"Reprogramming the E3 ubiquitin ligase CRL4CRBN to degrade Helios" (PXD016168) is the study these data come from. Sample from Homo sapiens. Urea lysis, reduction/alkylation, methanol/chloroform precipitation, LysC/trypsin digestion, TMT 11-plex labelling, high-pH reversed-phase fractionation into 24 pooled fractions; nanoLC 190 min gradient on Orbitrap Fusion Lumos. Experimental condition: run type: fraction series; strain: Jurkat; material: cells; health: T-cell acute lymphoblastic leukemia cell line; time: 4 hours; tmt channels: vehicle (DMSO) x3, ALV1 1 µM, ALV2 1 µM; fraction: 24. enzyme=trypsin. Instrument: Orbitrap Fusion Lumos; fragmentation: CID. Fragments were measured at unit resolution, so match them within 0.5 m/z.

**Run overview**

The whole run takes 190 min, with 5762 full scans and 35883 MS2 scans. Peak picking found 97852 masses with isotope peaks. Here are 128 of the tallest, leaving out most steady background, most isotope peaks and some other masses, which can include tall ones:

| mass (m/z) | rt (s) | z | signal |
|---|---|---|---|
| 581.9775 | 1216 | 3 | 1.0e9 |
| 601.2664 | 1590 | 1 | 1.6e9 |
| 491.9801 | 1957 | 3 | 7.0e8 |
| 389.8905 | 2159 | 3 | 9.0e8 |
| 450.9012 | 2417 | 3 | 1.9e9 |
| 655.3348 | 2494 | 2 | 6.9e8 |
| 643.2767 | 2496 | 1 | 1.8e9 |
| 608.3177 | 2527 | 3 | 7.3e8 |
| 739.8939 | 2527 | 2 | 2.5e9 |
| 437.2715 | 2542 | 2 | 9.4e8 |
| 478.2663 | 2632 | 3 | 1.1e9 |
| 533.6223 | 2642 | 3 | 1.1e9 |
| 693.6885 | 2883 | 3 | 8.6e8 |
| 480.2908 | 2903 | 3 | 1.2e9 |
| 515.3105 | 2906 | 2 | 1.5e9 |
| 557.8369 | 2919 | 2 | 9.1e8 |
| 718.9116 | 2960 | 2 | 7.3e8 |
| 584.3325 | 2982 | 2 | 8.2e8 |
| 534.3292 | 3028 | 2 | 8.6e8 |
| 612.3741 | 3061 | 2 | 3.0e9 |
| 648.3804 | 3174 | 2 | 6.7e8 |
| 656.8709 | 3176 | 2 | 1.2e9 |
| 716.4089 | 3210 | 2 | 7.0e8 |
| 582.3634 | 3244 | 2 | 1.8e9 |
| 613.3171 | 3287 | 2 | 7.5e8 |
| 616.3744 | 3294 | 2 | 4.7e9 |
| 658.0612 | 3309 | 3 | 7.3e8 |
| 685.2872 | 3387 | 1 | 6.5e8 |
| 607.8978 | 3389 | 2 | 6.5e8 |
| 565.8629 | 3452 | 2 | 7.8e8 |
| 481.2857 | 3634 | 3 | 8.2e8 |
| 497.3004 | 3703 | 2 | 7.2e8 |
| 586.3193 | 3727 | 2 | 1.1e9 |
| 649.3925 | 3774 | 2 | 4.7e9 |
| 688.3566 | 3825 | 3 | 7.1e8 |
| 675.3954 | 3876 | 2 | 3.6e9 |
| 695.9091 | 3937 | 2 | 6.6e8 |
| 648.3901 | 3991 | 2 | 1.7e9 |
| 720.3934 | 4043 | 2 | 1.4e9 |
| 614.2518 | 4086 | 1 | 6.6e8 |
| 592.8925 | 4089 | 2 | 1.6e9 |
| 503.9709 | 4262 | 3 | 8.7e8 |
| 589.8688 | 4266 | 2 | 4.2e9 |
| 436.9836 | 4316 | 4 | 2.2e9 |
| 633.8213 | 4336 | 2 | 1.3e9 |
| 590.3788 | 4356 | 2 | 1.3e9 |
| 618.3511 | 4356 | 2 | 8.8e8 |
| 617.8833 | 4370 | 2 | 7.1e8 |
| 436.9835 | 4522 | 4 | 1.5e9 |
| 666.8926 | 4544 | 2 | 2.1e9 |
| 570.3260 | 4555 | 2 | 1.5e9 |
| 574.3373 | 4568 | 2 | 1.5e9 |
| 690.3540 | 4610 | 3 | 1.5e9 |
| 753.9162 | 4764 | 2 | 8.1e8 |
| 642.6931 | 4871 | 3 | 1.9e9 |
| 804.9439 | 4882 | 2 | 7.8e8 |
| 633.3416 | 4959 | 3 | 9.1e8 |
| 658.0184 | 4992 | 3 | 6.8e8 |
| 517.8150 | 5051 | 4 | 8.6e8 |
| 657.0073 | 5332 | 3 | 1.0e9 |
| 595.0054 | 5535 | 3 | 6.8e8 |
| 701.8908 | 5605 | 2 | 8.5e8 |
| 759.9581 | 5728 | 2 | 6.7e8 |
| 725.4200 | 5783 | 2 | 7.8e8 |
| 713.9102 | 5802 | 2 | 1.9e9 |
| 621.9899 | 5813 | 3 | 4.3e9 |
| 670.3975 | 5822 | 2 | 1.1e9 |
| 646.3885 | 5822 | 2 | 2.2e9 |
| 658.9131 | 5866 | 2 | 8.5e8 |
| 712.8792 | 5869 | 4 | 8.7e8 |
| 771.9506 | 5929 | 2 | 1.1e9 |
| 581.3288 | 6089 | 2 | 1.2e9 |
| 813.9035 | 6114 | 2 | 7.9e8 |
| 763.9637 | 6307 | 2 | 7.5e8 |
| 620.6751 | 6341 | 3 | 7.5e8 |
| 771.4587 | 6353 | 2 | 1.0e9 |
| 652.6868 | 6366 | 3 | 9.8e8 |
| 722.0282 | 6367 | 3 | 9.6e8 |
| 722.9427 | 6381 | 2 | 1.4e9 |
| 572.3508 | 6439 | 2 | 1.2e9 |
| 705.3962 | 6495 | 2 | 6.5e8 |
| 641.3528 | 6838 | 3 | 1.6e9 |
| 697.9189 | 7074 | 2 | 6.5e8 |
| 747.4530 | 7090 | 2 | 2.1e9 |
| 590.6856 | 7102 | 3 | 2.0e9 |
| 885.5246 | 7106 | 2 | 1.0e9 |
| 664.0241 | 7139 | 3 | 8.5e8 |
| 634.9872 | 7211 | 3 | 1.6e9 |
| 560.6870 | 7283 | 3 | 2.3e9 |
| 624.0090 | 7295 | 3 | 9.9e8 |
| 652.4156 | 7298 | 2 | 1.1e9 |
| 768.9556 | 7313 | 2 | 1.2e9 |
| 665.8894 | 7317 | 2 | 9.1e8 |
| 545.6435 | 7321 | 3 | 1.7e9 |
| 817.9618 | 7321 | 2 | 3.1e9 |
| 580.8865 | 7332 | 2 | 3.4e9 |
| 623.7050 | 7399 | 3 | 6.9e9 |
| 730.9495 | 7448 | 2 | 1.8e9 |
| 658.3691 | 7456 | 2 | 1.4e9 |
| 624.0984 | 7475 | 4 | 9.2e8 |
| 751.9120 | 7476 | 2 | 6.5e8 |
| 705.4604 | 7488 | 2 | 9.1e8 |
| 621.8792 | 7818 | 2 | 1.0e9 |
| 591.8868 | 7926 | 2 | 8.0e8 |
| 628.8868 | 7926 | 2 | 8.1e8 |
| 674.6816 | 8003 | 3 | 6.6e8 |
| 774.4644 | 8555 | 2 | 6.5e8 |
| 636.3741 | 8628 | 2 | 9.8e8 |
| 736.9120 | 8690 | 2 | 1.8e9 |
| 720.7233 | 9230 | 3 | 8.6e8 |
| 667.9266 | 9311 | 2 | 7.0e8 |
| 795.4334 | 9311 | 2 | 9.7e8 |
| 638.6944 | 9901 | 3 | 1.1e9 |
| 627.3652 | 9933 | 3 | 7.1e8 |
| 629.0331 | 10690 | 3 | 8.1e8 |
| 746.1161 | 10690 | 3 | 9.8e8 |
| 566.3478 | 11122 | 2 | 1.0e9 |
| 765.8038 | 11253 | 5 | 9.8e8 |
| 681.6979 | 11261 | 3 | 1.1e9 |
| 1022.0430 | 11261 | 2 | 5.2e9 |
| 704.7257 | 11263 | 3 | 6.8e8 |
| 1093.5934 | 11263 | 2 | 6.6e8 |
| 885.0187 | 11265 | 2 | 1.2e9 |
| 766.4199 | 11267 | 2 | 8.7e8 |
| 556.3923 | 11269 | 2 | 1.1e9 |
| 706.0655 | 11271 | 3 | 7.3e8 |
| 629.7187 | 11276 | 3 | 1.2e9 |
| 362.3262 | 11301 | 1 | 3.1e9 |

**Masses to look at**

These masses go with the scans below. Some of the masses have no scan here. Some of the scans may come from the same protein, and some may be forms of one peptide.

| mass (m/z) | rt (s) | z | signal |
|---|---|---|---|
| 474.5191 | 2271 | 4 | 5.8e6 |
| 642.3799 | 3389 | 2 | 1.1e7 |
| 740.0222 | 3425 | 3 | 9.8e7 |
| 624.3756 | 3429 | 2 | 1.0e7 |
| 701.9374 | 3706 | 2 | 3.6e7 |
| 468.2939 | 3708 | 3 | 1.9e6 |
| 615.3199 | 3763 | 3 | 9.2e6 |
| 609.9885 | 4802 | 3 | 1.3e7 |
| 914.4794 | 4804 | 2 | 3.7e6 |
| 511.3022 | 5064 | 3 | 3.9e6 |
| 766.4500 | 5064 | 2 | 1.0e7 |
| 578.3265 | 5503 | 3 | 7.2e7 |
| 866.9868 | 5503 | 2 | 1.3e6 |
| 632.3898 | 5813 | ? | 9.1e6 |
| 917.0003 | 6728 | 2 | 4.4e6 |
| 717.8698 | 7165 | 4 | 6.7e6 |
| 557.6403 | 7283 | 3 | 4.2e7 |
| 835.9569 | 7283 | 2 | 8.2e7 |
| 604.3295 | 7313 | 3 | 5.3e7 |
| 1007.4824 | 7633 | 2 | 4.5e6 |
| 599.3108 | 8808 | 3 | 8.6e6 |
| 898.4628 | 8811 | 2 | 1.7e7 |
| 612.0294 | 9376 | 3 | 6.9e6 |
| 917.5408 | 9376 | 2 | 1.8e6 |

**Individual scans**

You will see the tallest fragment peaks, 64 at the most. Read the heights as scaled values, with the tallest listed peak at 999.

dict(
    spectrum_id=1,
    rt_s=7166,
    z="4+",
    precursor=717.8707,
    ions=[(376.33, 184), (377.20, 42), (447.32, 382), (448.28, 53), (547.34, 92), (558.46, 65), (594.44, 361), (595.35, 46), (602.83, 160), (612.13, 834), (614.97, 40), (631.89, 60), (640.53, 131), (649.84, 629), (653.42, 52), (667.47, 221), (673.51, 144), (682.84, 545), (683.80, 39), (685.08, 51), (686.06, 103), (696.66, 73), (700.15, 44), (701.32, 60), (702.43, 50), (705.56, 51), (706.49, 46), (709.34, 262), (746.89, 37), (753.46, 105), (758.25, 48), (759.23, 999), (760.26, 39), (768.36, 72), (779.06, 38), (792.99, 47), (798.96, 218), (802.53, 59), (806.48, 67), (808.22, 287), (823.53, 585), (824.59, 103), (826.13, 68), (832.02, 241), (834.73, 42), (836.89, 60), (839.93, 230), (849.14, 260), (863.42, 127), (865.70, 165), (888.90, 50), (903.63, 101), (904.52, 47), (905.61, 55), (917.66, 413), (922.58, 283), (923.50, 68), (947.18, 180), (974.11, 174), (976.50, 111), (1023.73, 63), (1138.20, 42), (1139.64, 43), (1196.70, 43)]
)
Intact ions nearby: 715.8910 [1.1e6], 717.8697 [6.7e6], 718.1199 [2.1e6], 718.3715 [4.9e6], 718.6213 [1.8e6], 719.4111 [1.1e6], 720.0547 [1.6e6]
Fragment matches:
376.33 → y1 +K(tmt)
447.32 → y2 +A
594.44 → y3 +F
709.34 → y4 +D
823.53 → y5 +N
922.58 → y6 +V
836.89 → y12(2+)
865.70 → y13(2+) +G
947.18 → y14(2+) +Y
547.34 → b3 +(tmt)-TTD
863.42 → b7
976.50 → b8 +I
1139.64 → b9 +Y
1196.70 → b10 +G
667.47 → b11(2+) +H
849.14 → b14(2+) +VTY
917.66 → b15(2+) +H
612.13 → b15(3+)
974.11 → b16(2+) +I
649.84 → b16(3+)
682.84 → b17(3+) +V
1138.20 → b19(2+) +ND
759.23 → b19(3+)
808.22 → b20(3+) +F
832.02 → b21(3+) +A
905.61 → y6-NH3
701.32 → b5-H2O
839.93 → b14-H2O(2+)
377.20 → y1 M+1
448.28 → y2 M+1
595.35 → y3 M+1
824.59 → y5 M+1
923.50 → y6 M+1
Best candidate: (tmt)-TTDGDSGIYGHVTYHIVNDFAK(tmt)
Estimated probability: 0.99
Protein: Protocadherin Fat 1 (FAT1, Q14517)

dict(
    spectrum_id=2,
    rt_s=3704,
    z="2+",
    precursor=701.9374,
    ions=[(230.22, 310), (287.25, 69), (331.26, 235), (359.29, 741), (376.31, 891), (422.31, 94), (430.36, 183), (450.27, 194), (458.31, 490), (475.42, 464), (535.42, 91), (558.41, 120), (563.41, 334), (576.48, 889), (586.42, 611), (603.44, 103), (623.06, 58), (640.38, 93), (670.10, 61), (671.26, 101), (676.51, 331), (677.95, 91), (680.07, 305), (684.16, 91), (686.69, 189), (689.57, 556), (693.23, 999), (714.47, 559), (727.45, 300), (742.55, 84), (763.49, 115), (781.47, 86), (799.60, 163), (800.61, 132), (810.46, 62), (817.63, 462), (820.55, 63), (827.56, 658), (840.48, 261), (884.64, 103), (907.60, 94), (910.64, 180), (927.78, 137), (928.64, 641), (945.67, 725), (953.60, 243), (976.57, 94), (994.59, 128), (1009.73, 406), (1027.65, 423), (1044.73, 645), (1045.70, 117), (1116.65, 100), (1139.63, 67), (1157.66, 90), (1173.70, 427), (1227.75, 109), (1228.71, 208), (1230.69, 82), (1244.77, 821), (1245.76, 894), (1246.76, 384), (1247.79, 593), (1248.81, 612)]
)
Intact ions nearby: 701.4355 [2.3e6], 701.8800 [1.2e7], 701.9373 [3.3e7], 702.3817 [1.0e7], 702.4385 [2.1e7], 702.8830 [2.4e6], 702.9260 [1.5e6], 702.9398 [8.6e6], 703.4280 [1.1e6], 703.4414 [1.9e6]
Fragment matches:
376.31 → y1 +K(tmt)
475.42 → y2 +V
576.48 → y3 +T
689.57 → y4 +L
817.63 → y5 +Q
945.67 → y6 +Q
1044.73 → y7 +V
359.29 → b1 +(tmt)-E
458.31 → b2 +V
586.42 → b3 +Q
714.47 → b4 +Q
827.56 → b5 +L
928.64 → b6 +T
1027.65 → b7 +V
810.46 → b5-NH3
910.64 → b6-H2O
331.26 → a1
430.36 → a2
558.41 → a3 or y3-H2O
799.60 → y5-H2O or a5
693.23 → precursor-H2O(2+)
1045.70 → y7 M+1
Best candidate: (tmt)-EVQQLTVK(tmt)
Estimated probability: 0.99
Protein: DNA topoisomerase 2-binding protein 1 (TOPBP1, Q92547)

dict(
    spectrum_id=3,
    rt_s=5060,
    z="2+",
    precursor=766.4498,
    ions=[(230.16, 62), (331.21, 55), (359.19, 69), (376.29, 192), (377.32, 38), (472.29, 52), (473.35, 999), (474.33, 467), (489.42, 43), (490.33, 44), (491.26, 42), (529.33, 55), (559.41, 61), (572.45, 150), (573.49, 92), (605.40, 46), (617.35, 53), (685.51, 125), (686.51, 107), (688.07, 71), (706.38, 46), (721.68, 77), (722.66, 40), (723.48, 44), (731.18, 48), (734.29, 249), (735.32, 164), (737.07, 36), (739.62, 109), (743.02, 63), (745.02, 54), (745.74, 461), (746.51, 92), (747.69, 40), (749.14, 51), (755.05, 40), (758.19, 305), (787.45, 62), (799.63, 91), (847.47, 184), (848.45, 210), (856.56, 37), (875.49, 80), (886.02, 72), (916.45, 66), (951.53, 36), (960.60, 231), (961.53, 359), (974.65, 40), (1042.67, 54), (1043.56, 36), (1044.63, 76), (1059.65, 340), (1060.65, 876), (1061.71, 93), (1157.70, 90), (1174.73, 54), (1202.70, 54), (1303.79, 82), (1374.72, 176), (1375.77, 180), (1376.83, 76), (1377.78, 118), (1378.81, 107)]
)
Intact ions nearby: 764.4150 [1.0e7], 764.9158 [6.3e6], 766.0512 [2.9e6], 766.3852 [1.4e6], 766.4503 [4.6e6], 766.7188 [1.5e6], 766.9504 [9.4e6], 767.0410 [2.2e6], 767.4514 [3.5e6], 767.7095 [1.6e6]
Fragment matches:
376.29 → y1 +K(tmt)
473.35 → y2 +P
572.45 → y3 +V
685.51 → y4 +I
331.21 → b1 +(tmt)-T
491.26 → b2 +C(cam)
605.40 → b3 +N
734.29 → b4 +E
847.47 → b5 +I
960.60 → b6 +I
1059.65 → b7 +V
359.19 → y1-NH3
1042.67 → b7-NH3
706.38 → a4
377.32 → y1 M+1
1043.56 → b7-NH3 M+1
Best candidate: (tmt)-TC(cam)NEIIVPK(tmt)
Estimated probability: 0.99
Protein: Hemogen (HEMGN, Q9BXL5)

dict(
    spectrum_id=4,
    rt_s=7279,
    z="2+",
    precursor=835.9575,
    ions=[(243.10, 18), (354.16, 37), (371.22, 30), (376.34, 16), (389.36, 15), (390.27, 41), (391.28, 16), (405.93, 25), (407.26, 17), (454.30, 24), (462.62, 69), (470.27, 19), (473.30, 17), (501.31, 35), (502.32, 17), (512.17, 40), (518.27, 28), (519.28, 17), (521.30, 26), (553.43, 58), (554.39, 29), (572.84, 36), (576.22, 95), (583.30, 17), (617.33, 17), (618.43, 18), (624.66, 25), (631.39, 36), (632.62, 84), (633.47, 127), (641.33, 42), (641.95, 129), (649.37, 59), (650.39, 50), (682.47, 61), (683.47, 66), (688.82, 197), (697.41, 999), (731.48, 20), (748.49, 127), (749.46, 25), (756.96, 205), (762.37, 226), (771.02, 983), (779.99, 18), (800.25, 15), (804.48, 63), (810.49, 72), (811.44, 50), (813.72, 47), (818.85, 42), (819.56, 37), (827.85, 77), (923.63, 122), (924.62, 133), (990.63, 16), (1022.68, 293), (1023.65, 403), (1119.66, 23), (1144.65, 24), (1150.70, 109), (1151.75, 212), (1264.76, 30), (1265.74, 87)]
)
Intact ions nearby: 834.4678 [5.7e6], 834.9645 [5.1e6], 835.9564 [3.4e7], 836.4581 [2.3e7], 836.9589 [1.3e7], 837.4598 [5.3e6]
Fragment matches:
521.30 → y4
649.37 → y5 +Q
748.49 → y6 +V
454.30 → b2 +(tmt)-SH
553.43 → b3 +V
682.47 → b4 +E
810.49 → b5 +Q
923.63 → b6 +L
1022.68 → b7 +V
1150.70 → b8 +Q
576.22 → b8(2+)
1264.76 → b9 +N
390.27 → y3-NH3
631.39 → y5-H2O
731.48 → y6-NH3
554.39 → b3 M+1
749.46 → y6 M+1
Best candidate: (tmt)-SHVEQLVQNQFI
Estimated probability: 0.99
Protein: Threonine synthase-like 1 (THNSL1, Q8IYQ7)

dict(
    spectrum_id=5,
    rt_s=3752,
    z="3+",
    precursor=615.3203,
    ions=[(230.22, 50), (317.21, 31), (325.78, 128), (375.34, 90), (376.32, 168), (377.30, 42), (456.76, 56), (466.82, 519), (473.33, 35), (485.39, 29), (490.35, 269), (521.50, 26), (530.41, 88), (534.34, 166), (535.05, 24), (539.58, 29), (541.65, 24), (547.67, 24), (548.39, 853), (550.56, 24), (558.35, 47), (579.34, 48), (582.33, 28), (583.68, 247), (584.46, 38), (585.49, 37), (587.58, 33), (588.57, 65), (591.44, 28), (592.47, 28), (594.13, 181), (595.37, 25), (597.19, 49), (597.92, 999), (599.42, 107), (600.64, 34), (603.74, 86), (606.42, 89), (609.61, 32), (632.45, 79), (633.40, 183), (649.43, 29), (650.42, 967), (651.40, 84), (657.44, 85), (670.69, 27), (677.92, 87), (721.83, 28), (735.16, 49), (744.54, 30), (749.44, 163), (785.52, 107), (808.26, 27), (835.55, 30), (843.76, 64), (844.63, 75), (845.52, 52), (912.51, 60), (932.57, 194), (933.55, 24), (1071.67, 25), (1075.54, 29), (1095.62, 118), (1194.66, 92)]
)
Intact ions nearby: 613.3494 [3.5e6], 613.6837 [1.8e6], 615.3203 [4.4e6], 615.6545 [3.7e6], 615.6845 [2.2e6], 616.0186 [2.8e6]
Fragment matches:
376.32 → y1 +K(tmt)
490.35 → y2 +N
650.42 → y3 +C(cam)
325.78 → y3(2+)
749.44 → y4 +V
375.34 → y4(2+)
912.51 → y5 +Y
456.76 → y5(2+)
594.13 → y7(2+) +QM(ox)
558.35 → b3 +(tmt)-QAE
657.44 → b4 +V
785.52 → b5 +Q
932.57 → b6 +M(ox)
466.82 → b6(2+)
1095.62 → b7 +Y
548.39 → b7(2+)
1194.66 → b8 +V
597.92 → b8(2+)
677.92 → b9(2+) +C(cam)
473.33 → y2-NH3
632.45 → y3-H2O
633.40 → y3-NH3
530.41 → a3 or y6(2+)
377.30 → y1 M+1
651.40 → y3 M+1
933.55 → b6 M+1
Best candidate: (tmt)-QAEVQM(ox)YVC(cam)NK(tmt)
Estimated probability: 0.99
Protein: Procollagen galactosyltransferase 1 (COLGALT1, Q8NBJ5)

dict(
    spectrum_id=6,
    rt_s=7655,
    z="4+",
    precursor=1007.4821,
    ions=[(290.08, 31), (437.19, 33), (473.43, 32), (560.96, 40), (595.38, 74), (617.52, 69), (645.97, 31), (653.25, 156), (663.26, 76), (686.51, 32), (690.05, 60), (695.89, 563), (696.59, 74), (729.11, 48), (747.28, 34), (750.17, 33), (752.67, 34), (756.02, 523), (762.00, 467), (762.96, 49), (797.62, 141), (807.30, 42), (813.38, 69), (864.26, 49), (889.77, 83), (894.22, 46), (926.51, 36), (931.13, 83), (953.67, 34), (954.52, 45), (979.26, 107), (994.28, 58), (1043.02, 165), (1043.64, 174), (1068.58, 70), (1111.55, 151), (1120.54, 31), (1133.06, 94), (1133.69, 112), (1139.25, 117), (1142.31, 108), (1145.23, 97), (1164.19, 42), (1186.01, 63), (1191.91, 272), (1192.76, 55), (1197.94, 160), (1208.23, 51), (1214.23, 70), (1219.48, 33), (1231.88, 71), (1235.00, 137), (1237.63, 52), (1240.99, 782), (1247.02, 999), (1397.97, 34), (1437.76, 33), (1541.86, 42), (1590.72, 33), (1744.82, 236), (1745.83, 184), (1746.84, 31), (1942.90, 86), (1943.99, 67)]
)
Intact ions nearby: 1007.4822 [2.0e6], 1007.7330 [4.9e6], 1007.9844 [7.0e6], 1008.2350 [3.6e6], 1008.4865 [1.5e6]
Fragment matches:
290.08 → y3 +PSS
437.19 → y4 +F
1590.72 → y15
1744.82 → y17 +PG
1942.90 → y19 +PT
1397.97 → y27(2+)
1120.54 → b9
560.96 → b9(2+)
617.52 → b10(2+) +L
645.97 → b11(2+) +G
979.26 → b17(2+)
695.89 → b18(3+) +Q
1142.31 → b20(2+) +PT
762.00 → b20(3+)
1111.55 → b30(3+)
1145.23 → b31(3+) +T
1197.94 → b33(3+) +GT
1247.02 → b34(3+) +F
807.30 → y8-H2O
797.62 → b14-H3PO4(2+)
994.28 → b18-H3PO4(2+)
663.26 → b18-H3PO4(3+)
1133.06 → b20-H2O(2+)
729.11 → b20-H3PO4(3+)
1214.23 → b34-H3PO4(3+)
1043.02 → b18(2+) or b19-H3PO4(2+)
1191.91 → b33-H2O(3+) or b33-NH3(3+)
1240.99 → b34-H2O(3+) or b34-NH3(3+)
1745.83 → y17 M+1
1943.99 → y19 M+1
Best candidate: (tmt)-VEHPNGTGVLGPHS(ph)PPAQPTPGPPDNTLQETGTFPSS
Estimated probability: 0.90
Protein: tRNA (uracil-5-)-methyltransferase homolog A (TRMT2A, Q8IZ69)

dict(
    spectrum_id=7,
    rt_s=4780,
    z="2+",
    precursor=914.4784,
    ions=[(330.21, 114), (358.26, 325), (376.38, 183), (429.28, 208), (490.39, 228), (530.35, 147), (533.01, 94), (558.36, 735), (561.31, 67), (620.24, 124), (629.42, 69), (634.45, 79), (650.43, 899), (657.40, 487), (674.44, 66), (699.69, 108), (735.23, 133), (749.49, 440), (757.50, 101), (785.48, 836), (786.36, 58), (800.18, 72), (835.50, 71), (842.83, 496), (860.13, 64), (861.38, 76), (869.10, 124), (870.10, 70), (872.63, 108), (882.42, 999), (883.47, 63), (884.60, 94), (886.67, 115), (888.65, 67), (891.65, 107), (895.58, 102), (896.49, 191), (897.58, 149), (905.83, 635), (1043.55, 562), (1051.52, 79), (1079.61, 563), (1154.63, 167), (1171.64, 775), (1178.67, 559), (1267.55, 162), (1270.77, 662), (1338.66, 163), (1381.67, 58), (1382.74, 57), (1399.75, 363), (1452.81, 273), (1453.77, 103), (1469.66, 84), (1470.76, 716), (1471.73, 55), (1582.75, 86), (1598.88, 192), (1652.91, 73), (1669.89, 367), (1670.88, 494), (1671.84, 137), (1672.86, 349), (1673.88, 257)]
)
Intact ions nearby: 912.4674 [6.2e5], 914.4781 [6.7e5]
Against scan 5, this peptide measures about 16.00 Da lighter. Recurring here: that scan's b3, b4, b5, y1, y2, y3 and y4. Moved by the same mass: scan 5's b7 to 1079.61, b8 to 1178.67.
Fragment matches:
376.38 → y1 +K(tmt)
490.39 → y2 +N
650.43 → y3 +C(cam)
749.49 → y4 +V
1043.55 → y6 +MY
1171.64 → y7 +Q
1270.77 → y8 +V
1399.75 → y9 +E
1470.76 → y10 +A
358.26 → b1 +(tmt)-Q
429.28 → b2 +A
558.36 → b3 +E
657.40 → b4 +V
785.48 → b5 +Q
1079.61 → b7 +MY
1178.67 → b8 +V
1338.66 → b9 +C(cam)
895.58 → y5-NH3
1154.63 → y7-NH3
1381.67 → y9-H2O
330.21 → a1
530.35 → a3
629.42 → a4
757.50 → a5
888.65 → a6
1051.52 → a7
1452.81 → b10 or y10-H2O
905.83 → precursor-H2O(2+)
786.36 → b5 M+1
1471.73 → y10 M+1
Best candidate: (tmt)-QAEVQMYVC(cam)NK(tmt)
Estimated probability: 0.99
Protein: Procollagen galactosyltransferase 1 (COLGALT1, Q8NBJ5)

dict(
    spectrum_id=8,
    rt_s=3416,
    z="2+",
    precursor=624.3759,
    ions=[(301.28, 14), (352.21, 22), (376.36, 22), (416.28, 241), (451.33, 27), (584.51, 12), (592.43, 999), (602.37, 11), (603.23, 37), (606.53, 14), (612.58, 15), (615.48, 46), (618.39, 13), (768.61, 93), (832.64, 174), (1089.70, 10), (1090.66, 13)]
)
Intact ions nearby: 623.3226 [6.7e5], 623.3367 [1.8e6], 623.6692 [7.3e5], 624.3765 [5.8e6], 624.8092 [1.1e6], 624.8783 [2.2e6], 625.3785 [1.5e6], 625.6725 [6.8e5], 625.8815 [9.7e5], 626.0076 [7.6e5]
Fragment matches:
376.36 → y1 +K(tmt)
832.64 → y5
301.28 → b1 +(tmt)-A
416.28 → b2 +D
615.48 → precursor-H2O(2+)
Best candidate: (tmt)-ADPVM(ox)IK(tmt)
Estimated probability: 0.99
Protein: Glutamyl-tRNA(Gln) amidotransferase subunit B, mitochondrial (GATB, O75879)

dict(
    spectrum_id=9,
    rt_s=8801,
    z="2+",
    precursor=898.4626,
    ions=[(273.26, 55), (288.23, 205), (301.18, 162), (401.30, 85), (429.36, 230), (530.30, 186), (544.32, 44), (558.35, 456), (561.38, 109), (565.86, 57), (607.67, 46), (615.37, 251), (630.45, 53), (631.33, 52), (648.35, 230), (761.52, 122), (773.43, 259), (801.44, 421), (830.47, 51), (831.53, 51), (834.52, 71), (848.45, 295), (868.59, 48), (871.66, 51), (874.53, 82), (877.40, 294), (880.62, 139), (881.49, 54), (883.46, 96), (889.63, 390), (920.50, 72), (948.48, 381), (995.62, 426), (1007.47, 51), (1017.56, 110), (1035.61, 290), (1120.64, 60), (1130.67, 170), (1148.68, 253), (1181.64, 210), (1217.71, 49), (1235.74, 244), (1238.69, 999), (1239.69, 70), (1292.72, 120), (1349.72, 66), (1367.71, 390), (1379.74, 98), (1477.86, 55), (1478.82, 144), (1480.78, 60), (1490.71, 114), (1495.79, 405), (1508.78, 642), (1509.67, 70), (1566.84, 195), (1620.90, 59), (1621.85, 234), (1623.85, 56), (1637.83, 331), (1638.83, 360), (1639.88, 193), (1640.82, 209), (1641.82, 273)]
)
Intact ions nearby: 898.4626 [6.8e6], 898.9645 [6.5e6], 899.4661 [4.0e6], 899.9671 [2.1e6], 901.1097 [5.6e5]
Fragment matches:
288.23 → y2 +LR
561.38 → y5 +GSE
648.35 → y6 +S
761.52 → y7 +L
848.45 → y8 +S
995.62 → y9 +F
1181.64 → y10 +W
1238.69 → y11 +G
1367.71 → y12 +E
1495.79 → y13 +Q
301.18 → b1 +(tmt)-A
429.36 → b2 +Q
558.35 → b3 +E
615.37 → b4 +G
801.44 → b5 +W
948.48 → b6 +F
1035.61 → b7 +S
1148.68 → b8 +L
1235.74 → b9 +S
1292.72 → b10 +G
1379.74 → b11 +S
1508.78 → b12 +E
1621.85 → b13 +L
544.32 → y5-NH3
630.45 → y6-H2O
830.47 → y8-H2O
1349.72 → y12-H2O
1477.86 → y13-H2O
1478.82 → y13-NH3
1017.56 → b7-H2O
1130.67 → b8-H2O
1217.71 → b9-H2O
1490.71 → b12-H2O
273.26 → a1
401.30 → a2
530.30 → a3
773.43 → a5
920.50 → a6
1007.47 → a7
1120.64 → a8
1480.78 → a12
889.63 → precursor-H2O(2+)
1239.69 → y11 M+1
1509.67 → b12 M+1
Best candidate: (tmt)-AQEGWFSLSGSELR
Estimated probability: 0.99
Protein: Arf-GAP with Rho-GAP domain, ANK repeat and PH domain-containing protein 1 (ARAP1, Q96P48)

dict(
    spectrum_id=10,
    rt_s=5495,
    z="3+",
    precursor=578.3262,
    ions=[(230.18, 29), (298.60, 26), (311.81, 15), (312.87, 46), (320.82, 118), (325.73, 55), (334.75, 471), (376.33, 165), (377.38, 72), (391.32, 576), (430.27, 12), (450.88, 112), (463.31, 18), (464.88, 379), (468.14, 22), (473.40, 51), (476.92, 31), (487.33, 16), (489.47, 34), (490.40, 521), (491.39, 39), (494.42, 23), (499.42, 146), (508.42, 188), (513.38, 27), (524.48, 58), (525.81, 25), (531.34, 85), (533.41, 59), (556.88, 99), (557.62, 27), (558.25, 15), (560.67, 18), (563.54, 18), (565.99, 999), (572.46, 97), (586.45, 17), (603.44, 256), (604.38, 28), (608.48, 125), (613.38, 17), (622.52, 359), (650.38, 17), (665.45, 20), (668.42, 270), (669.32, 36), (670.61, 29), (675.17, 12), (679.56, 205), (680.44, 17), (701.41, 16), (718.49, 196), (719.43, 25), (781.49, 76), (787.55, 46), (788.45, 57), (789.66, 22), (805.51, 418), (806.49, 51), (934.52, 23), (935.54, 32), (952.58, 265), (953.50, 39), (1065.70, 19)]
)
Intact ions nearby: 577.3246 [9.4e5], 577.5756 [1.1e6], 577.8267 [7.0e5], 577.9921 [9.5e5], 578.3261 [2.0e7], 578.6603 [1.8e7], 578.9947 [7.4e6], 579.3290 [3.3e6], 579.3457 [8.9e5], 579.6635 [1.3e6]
Fragment matches:
376.33 → y1 +K(tmt)
490.40 → y2 +N
603.44 → y3 +L
718.49 → y4 +D
805.51 → y5 +S
952.58 → y6 +F
476.92 → y6(2+)
1065.70 → y7 +L
533.41 → y7(2+)
430.27 → b2 +(tmt)-EA
531.34 → b3 +T
668.42 → b4 +H
334.75 → b4(2+)
781.49 → b5 +L
391.32 → b5(2+)
464.88 → b6(2+) +F
508.42 → b7(2+) +S
565.99 → b8(2+) +D
622.52 → b9(2+) +L
679.56 → b10(2+) +N
473.40 → y2-NH3
788.45 → y5-NH3
934.52 → y6-H2O
935.54 → y6-NH3
524.48 → y7-H2O(2+)
513.38 → b3-H2O
499.42 → b7-H2O(2+)
556.88 → b8-H2O(2+)
572.46 → precursor-H2O(3+)
491.39 → y2 M+1
604.38 → y3 M+1
669.32 → b4 M+1
719.43 → y4 M+1
806.49 → y5 M+1
953.50 → y6 M+1
Best candidate: (tmt)-EATHLFSDLNK(tmt)
Estimated probability: 0.99
Protein: DNA topoisomerase 2-binding protein 1 (TOPBP1, Q92547)

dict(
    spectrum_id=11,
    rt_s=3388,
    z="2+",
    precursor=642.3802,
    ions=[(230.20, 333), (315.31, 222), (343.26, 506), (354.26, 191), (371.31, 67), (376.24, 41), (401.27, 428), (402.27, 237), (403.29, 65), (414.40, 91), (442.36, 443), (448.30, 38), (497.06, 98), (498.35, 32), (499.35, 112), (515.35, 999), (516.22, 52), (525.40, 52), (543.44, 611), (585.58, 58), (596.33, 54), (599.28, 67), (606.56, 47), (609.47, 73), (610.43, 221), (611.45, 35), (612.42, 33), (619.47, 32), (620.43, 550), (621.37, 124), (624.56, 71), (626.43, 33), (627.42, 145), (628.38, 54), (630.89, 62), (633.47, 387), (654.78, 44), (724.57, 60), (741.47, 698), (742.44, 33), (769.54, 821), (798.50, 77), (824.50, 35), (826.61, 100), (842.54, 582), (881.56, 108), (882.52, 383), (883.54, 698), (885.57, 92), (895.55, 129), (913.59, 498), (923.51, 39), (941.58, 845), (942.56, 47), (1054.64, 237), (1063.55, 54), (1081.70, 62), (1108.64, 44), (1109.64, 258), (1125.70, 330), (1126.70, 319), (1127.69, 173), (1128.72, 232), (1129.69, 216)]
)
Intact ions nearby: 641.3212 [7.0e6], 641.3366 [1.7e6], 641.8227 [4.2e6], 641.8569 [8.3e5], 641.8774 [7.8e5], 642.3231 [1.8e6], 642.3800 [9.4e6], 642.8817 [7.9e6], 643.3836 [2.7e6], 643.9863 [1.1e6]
Fragment matches:
371.31 → y3 +PVR
515.35 → y5 +GS
741.47 → y7 +PE
842.54 → y8 +T
941.58 → y9 +V
343.26 → b1 +(tmt)-L
442.36 → b2 +V
543.44 → b3 +T
769.54 → b5 +PE
826.61 → b6 +G
913.59 → b7 +S
1109.64 → b9 +PV
354.26 → y3-NH3
498.35 → y5-NH3
626.43 → y6-H2O
627.42 → y6-NH3
824.50 → y8-H2O
923.51 → y9-H2O
525.40 → b3-H2O
895.55 → b7-H2O
315.31 → a1
414.40 → a2
885.57 → a7
1081.70 → a9
633.47 → precursor-H2O(2+)
516.22 → y5 M+1
628.38 → y6-NH3 M+1
742.44 → y7 M+1
942.56 → y9 M+1
Best candidate: (tmt)-LVTPEGSPVR
Estimated probability: 0.99
Protein: Mitogen-activated protein kinase kinase kinase kinase 1 (MAP4K1, Q92918)

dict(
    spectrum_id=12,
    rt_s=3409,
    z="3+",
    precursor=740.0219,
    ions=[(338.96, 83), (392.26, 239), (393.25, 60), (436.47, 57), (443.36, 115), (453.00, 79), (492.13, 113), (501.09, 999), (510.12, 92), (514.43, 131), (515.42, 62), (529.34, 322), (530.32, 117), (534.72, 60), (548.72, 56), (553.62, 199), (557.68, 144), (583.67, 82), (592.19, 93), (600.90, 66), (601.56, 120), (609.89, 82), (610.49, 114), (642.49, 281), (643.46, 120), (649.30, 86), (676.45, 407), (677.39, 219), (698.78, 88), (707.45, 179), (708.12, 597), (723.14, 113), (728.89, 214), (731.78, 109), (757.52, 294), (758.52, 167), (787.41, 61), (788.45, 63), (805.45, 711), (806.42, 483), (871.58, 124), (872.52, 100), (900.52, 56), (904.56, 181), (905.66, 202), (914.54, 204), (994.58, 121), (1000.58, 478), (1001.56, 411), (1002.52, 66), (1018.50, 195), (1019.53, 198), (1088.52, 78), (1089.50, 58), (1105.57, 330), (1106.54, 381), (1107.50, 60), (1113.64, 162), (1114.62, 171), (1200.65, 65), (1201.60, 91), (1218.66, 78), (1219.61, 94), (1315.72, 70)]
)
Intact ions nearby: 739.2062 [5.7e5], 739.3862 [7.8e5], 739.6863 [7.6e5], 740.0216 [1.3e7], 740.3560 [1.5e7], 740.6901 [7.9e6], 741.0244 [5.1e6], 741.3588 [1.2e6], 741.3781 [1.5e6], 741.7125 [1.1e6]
Fragment matches:
392.26 → y3 +C(cam)GR
529.34 → y4 +H
676.45 → y5 +F
338.96 → y5(2+)
805.45 → y6 +E
904.56 → y7 +V
453.00 → y7(2+)
1018.50 → y8 +N
510.12 → y8(2+)
1105.57 → y9 +S
553.62 → y9(2+)
1218.66 → y10 +L
609.89 → y10(2+)
731.78 → y12(2+) +NE
443.36 → b2 +(tmt)-VN
514.43 → b3 +A
642.49 → b4 +Q
757.52 → b5 +D
871.58 → b6 +N
436.47 → b6(2+)
1000.58 → b7 +E
1113.64 → b8 +L
557.68 → b8(2+)
707.45 → b11(2+) +SNV
787.41 → y6-H2O
788.45 → y6-NH3
1088.52 → y9-NH3
1201.60 → y10-NH3
501.09 → b7(2+) or y8-H2O(2+)
393.25 → y3 M+1
530.32 → y4 M+1
643.46 → b4 M+1
677.39 → y5 M+1
758.52 → b5 M+1
1089.50 → y9-NH3 M+1
Best candidate: (tmt)-VNAQDNELSNVEFHC(cam)GR
Estimated probability: 0.99
Protein: tRNA (uracil-5-)-methyltransferase homolog A (TRMT2A, Q8IZ69)

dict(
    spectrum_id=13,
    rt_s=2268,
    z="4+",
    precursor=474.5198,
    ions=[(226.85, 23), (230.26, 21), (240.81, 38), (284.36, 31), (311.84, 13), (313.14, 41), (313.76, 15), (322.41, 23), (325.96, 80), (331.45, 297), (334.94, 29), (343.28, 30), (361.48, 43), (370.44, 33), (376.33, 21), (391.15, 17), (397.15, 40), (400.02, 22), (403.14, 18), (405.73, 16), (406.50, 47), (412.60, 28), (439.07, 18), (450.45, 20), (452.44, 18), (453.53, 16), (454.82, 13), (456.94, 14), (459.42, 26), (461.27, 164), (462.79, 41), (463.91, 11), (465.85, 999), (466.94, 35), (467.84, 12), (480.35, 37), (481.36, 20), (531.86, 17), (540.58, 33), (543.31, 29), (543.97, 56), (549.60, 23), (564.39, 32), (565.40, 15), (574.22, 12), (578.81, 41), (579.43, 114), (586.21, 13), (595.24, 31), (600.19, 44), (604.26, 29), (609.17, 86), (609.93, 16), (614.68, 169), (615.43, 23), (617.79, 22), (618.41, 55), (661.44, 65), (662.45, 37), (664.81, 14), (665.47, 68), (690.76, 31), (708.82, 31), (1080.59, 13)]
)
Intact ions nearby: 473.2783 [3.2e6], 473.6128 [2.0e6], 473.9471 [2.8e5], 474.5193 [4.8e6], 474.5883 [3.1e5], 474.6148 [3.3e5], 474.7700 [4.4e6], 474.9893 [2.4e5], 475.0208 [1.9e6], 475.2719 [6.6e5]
Fragment matches:
376.33 → y1 +K(tmt)
564.39 → y3 +ST
661.44 → y4 +P
331.45 → y4(2+)
450.45 → y6(2+) +TH
543.31 → y7(2+) +W
578.81 → y8(2+) +A
614.68 → y9(2+) +A
343.28 → b1 +(tmt)-I
480.35 → b2 +H
459.42 → y2-H2O
609.17 → b9-H2O(2+)
565.40 → y3 M+1
662.45 → y4 M+1
Best candidate: (tmt)-IHSTAAWTHPSTK(tmt)
Estimated probability: 0.99
Protein: Mitogen-activated protein kinase kinase kinase kinase 1 (MAP4K1, Q92918)

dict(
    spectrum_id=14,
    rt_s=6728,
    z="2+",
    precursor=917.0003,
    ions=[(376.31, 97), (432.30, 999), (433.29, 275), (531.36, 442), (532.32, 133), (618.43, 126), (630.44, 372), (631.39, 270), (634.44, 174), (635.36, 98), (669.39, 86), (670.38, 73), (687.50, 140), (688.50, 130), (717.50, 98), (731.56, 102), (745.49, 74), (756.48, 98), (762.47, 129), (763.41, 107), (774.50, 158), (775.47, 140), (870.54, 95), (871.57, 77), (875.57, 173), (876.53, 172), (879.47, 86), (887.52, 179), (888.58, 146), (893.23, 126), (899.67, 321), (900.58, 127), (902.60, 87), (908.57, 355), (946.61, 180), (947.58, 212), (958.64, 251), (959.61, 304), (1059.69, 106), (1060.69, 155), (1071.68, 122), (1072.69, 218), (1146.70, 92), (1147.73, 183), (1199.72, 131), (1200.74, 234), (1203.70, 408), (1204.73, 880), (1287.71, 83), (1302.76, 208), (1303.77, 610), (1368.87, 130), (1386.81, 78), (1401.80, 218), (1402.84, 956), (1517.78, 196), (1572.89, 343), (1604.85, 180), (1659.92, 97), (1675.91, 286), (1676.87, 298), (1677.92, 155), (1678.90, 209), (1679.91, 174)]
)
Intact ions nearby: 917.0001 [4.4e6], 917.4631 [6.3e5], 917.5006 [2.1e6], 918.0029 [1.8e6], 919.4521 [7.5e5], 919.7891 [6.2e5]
Fragment matches:
634.44 → y6
762.47 → y7 +Q
875.57 → y8 +L
946.61 → y9 +A
1059.69 → y10 +L
1146.70 → y11 +S
1203.70 → y12 +G
1302.76 → y13 +V
1401.80 → y14 +V
432.30 → b2 +(tmt)-SD
531.36 → b3 +V
630.44 → b4 +V
687.50 → b5 +G
774.50 → b6 +S
887.52 → b7 +L
958.64 → b8 +A
1071.68 → b9 +L
1199.72 → b10 +Q
745.49 → y7-NH3
669.39 → b5-H2O
756.48 → b6-H2O
870.54 → b7-NH3
1368.87 → b12-NH3
433.29 → b2 M+1
532.32 → b3 M+1
Best candidate: (tmt)-SDVVGSLALQSVGESR
Estimated probability: 0.99
Protein: NGFI-A-binding protein 1 (NAB1, Q13506)

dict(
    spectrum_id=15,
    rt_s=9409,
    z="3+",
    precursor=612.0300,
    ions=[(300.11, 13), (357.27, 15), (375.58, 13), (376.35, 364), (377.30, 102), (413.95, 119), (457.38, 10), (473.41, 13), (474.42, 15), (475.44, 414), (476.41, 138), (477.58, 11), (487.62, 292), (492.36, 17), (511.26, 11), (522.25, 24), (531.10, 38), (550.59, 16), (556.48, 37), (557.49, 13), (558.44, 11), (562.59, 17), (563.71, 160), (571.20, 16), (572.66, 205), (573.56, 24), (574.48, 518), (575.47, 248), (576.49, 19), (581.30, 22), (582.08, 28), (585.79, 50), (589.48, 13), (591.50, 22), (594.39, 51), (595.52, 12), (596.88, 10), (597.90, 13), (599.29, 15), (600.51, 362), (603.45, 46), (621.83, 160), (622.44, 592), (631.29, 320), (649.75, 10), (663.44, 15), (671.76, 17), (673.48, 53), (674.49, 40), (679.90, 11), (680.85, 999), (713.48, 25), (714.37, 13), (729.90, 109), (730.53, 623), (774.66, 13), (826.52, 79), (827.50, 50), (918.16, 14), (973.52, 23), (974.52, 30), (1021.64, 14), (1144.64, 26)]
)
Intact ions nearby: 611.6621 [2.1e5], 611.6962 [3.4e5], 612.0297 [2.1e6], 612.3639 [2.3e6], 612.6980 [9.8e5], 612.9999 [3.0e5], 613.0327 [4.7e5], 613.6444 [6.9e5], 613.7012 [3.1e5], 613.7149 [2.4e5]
Fragment matches:
376.35 → y1 +K(tmt)
475.44 → y2 +V
574.48 → y3 +V
673.48 → y4 +V
713.48 → b4
826.52 → b5 +L
413.95 → b5(2+)
973.52 → b6 +F
487.62 → b6(2+)
531.10 → b7(2+) +S
581.30 → b8(2+) +T
631.29 → b9(2+) +V
680.85 → b10(2+) +V
556.48 → y3-H2O
1144.64 → b8-NH3
572.66 → b8-H2O(2+)
621.83 → b9-H2O(2+)
377.30 → y1 M+1
476.41 → y2 M+1
557.49 → y3-H2O M+1
575.47 → y3 M+1
714.37 → b4 M+1
827.50 → b5 M+1
Best candidate: (tmt)-EEPQLFSTVVVK(tmt)
Estimated probability: 0.99
Protein: Protocadherin Fat 1 (FAT1, Q14517)

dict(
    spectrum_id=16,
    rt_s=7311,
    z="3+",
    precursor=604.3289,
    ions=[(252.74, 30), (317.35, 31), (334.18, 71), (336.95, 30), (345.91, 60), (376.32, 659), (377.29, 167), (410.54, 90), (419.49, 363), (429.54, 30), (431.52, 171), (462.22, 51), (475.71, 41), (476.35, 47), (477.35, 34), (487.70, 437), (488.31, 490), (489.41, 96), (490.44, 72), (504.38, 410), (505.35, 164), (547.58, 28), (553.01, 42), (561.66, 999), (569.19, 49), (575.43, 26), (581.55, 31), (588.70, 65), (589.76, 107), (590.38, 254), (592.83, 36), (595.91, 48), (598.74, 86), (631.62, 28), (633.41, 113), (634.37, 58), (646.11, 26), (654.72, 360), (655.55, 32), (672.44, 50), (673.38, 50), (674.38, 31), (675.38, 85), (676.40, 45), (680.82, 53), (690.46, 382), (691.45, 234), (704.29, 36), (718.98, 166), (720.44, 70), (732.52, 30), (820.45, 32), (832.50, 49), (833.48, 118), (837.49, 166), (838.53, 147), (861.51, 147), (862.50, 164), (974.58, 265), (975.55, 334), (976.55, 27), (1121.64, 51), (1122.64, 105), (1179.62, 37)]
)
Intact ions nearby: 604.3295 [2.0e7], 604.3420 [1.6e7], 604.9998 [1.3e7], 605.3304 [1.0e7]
Fragment matches:
376.32 → y1 +K(tmt)
504.38 → y2 +Q
252.74 → y2(2+)
633.41 → y3 +E
317.35 → y3(2+)
690.46 → y4 +G
345.91 → y4(2+)
837.49 → y5 +F
419.49 → y5(2+)
675.38 → b4
861.51 → b5 +W
431.52 → b5(2+)
974.58 → b6 +L
487.70 → b6(2+)
1121.64 → b7 +F
561.66 → b7(2+)
589.76 → b8(2+) +G
654.72 → b9(2+) +E
672.44 → y4-H2O
673.38 → y4-NH3
820.45 → y5-NH3
833.48 → a5
598.74 → precursor-H2O(3+)
377.29 → y1 M+1
505.35 → y2 M+1
634.37 → y3 M+1
Best candidate: (tmt)-ETSQWLFGEQK(tmt)
Estimated probability: 0.99
Protein: Hemogen (HEMGN, Q9BXL5)

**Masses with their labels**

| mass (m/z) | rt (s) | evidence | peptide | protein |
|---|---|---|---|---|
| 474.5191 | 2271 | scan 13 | (tmt)-IHSTAAWTHPSTK(tmt) | MAP4K1 |
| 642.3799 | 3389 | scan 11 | (tmt)-LVTPEGSPVR | MAP4K1 |
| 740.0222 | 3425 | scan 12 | (tmt)-VNAQDNELSNVEFHC(cam)GR | TRMT2A |
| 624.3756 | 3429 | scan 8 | (tmt)-ADPVM(ox)IK(tmt) | GATB |
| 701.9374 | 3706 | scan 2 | (tmt)-EVQQLTVK(tmt) | TOPBP1 |
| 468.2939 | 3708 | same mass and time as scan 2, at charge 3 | (tmt)-EVQQLTVK(tmt) | TOPBP1 |
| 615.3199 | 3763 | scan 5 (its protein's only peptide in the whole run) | (tmt)-QAEVQM(ox)YVC(cam)NK(tmt) | COLGALT1 (rests on one peptide) |
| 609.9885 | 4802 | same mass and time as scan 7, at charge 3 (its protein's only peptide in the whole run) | (tmt)-QAEVQMYVC(cam)NK(tmt) | COLGALT1 (rests on one peptide) |
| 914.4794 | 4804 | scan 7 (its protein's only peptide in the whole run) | (tmt)-QAEVQMYVC(cam)NK(tmt) | COLGALT1 (rests on one peptide) |
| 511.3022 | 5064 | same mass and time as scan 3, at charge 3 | (tmt)-TC(cam)NEIIVPK(tmt) | HEMGN |
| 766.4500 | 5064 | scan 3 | (tmt)-TC(cam)NEIIVPK(tmt) | HEMGN |
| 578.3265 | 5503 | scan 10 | (tmt)-EATHLFSDLNK(tmt) | TOPBP1 |
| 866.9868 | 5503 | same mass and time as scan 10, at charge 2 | (tmt)-EATHLFSDLNK(tmt) | TOPBP1 |
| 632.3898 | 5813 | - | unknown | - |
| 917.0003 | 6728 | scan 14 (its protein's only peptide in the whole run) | (tmt)-SDVVGSLALQSVGESR | NAB1 (rests on one peptide) |
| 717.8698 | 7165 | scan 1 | (tmt)-TTDGDSGIYGHVTYHIVNDFAK(tmt) | FAT1 |
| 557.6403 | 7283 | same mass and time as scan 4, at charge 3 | (tmt)-SHVEQLVQNQFI | THNSL1 |
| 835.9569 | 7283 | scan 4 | (tmt)-SHVEQLVQNQFI | THNSL1 |
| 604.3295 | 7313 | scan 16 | (tmt)-ETSQWLFGEQK(tmt) | HEMGN |
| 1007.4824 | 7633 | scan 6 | (tmt)-VEHPNGTGVLGPHS(ph)PPAQPTPGPPDNTLQETGTFPSS | TRMT2A |
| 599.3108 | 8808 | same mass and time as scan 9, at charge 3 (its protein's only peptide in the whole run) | (tmt)-AQEGWFSLSGSELR | ARAP1 (rests on one peptide) |
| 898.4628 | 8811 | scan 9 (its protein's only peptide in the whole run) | (tmt)-AQEGWFSLSGSELR | ARAP1 (rests on one peptide) |
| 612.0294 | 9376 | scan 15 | (tmt)-EEPQLFSTVVVK(tmt) | FAT1 |
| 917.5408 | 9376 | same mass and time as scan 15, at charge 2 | (tmt)-EEPQLFSTVVVK(tmt) | FAT1 |

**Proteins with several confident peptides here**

- Scans 1 and 15: 2 peptides of Protocadherin Fat 1 (FAT1, Q14517). These scans cover residues 903-914 and 2516-2537 of its 4588 residues.
- Scans 2 and 10: 2 peptides of DNA topoisomerase 2-binding protein 1 (TOPBP1, Q92547). These scans cover residues 217-224 and 1433-1443 of its 1522 residues.
- Scans 3 and 16: 2 peptides of Hemogen (HEMGN, Q9BXL5). These scans cover residues 51-61 and 328-336 of its 484 residues.
- Scans 6 and 12: 2 peptides of tRNA (uracil-5-)-methyltransferase homolog A (TRMT2A, Q8IZ69). These scans cover residues 472-488 and 589-625 of its 625 residues.
- Scans 11 and 13: 2 peptides of Mitogen-activated protein kinase kinase kinase kinase 1 (MAP4K1, Q92918). These scans cover residues 498-510 and 731-740 of its 833 residues.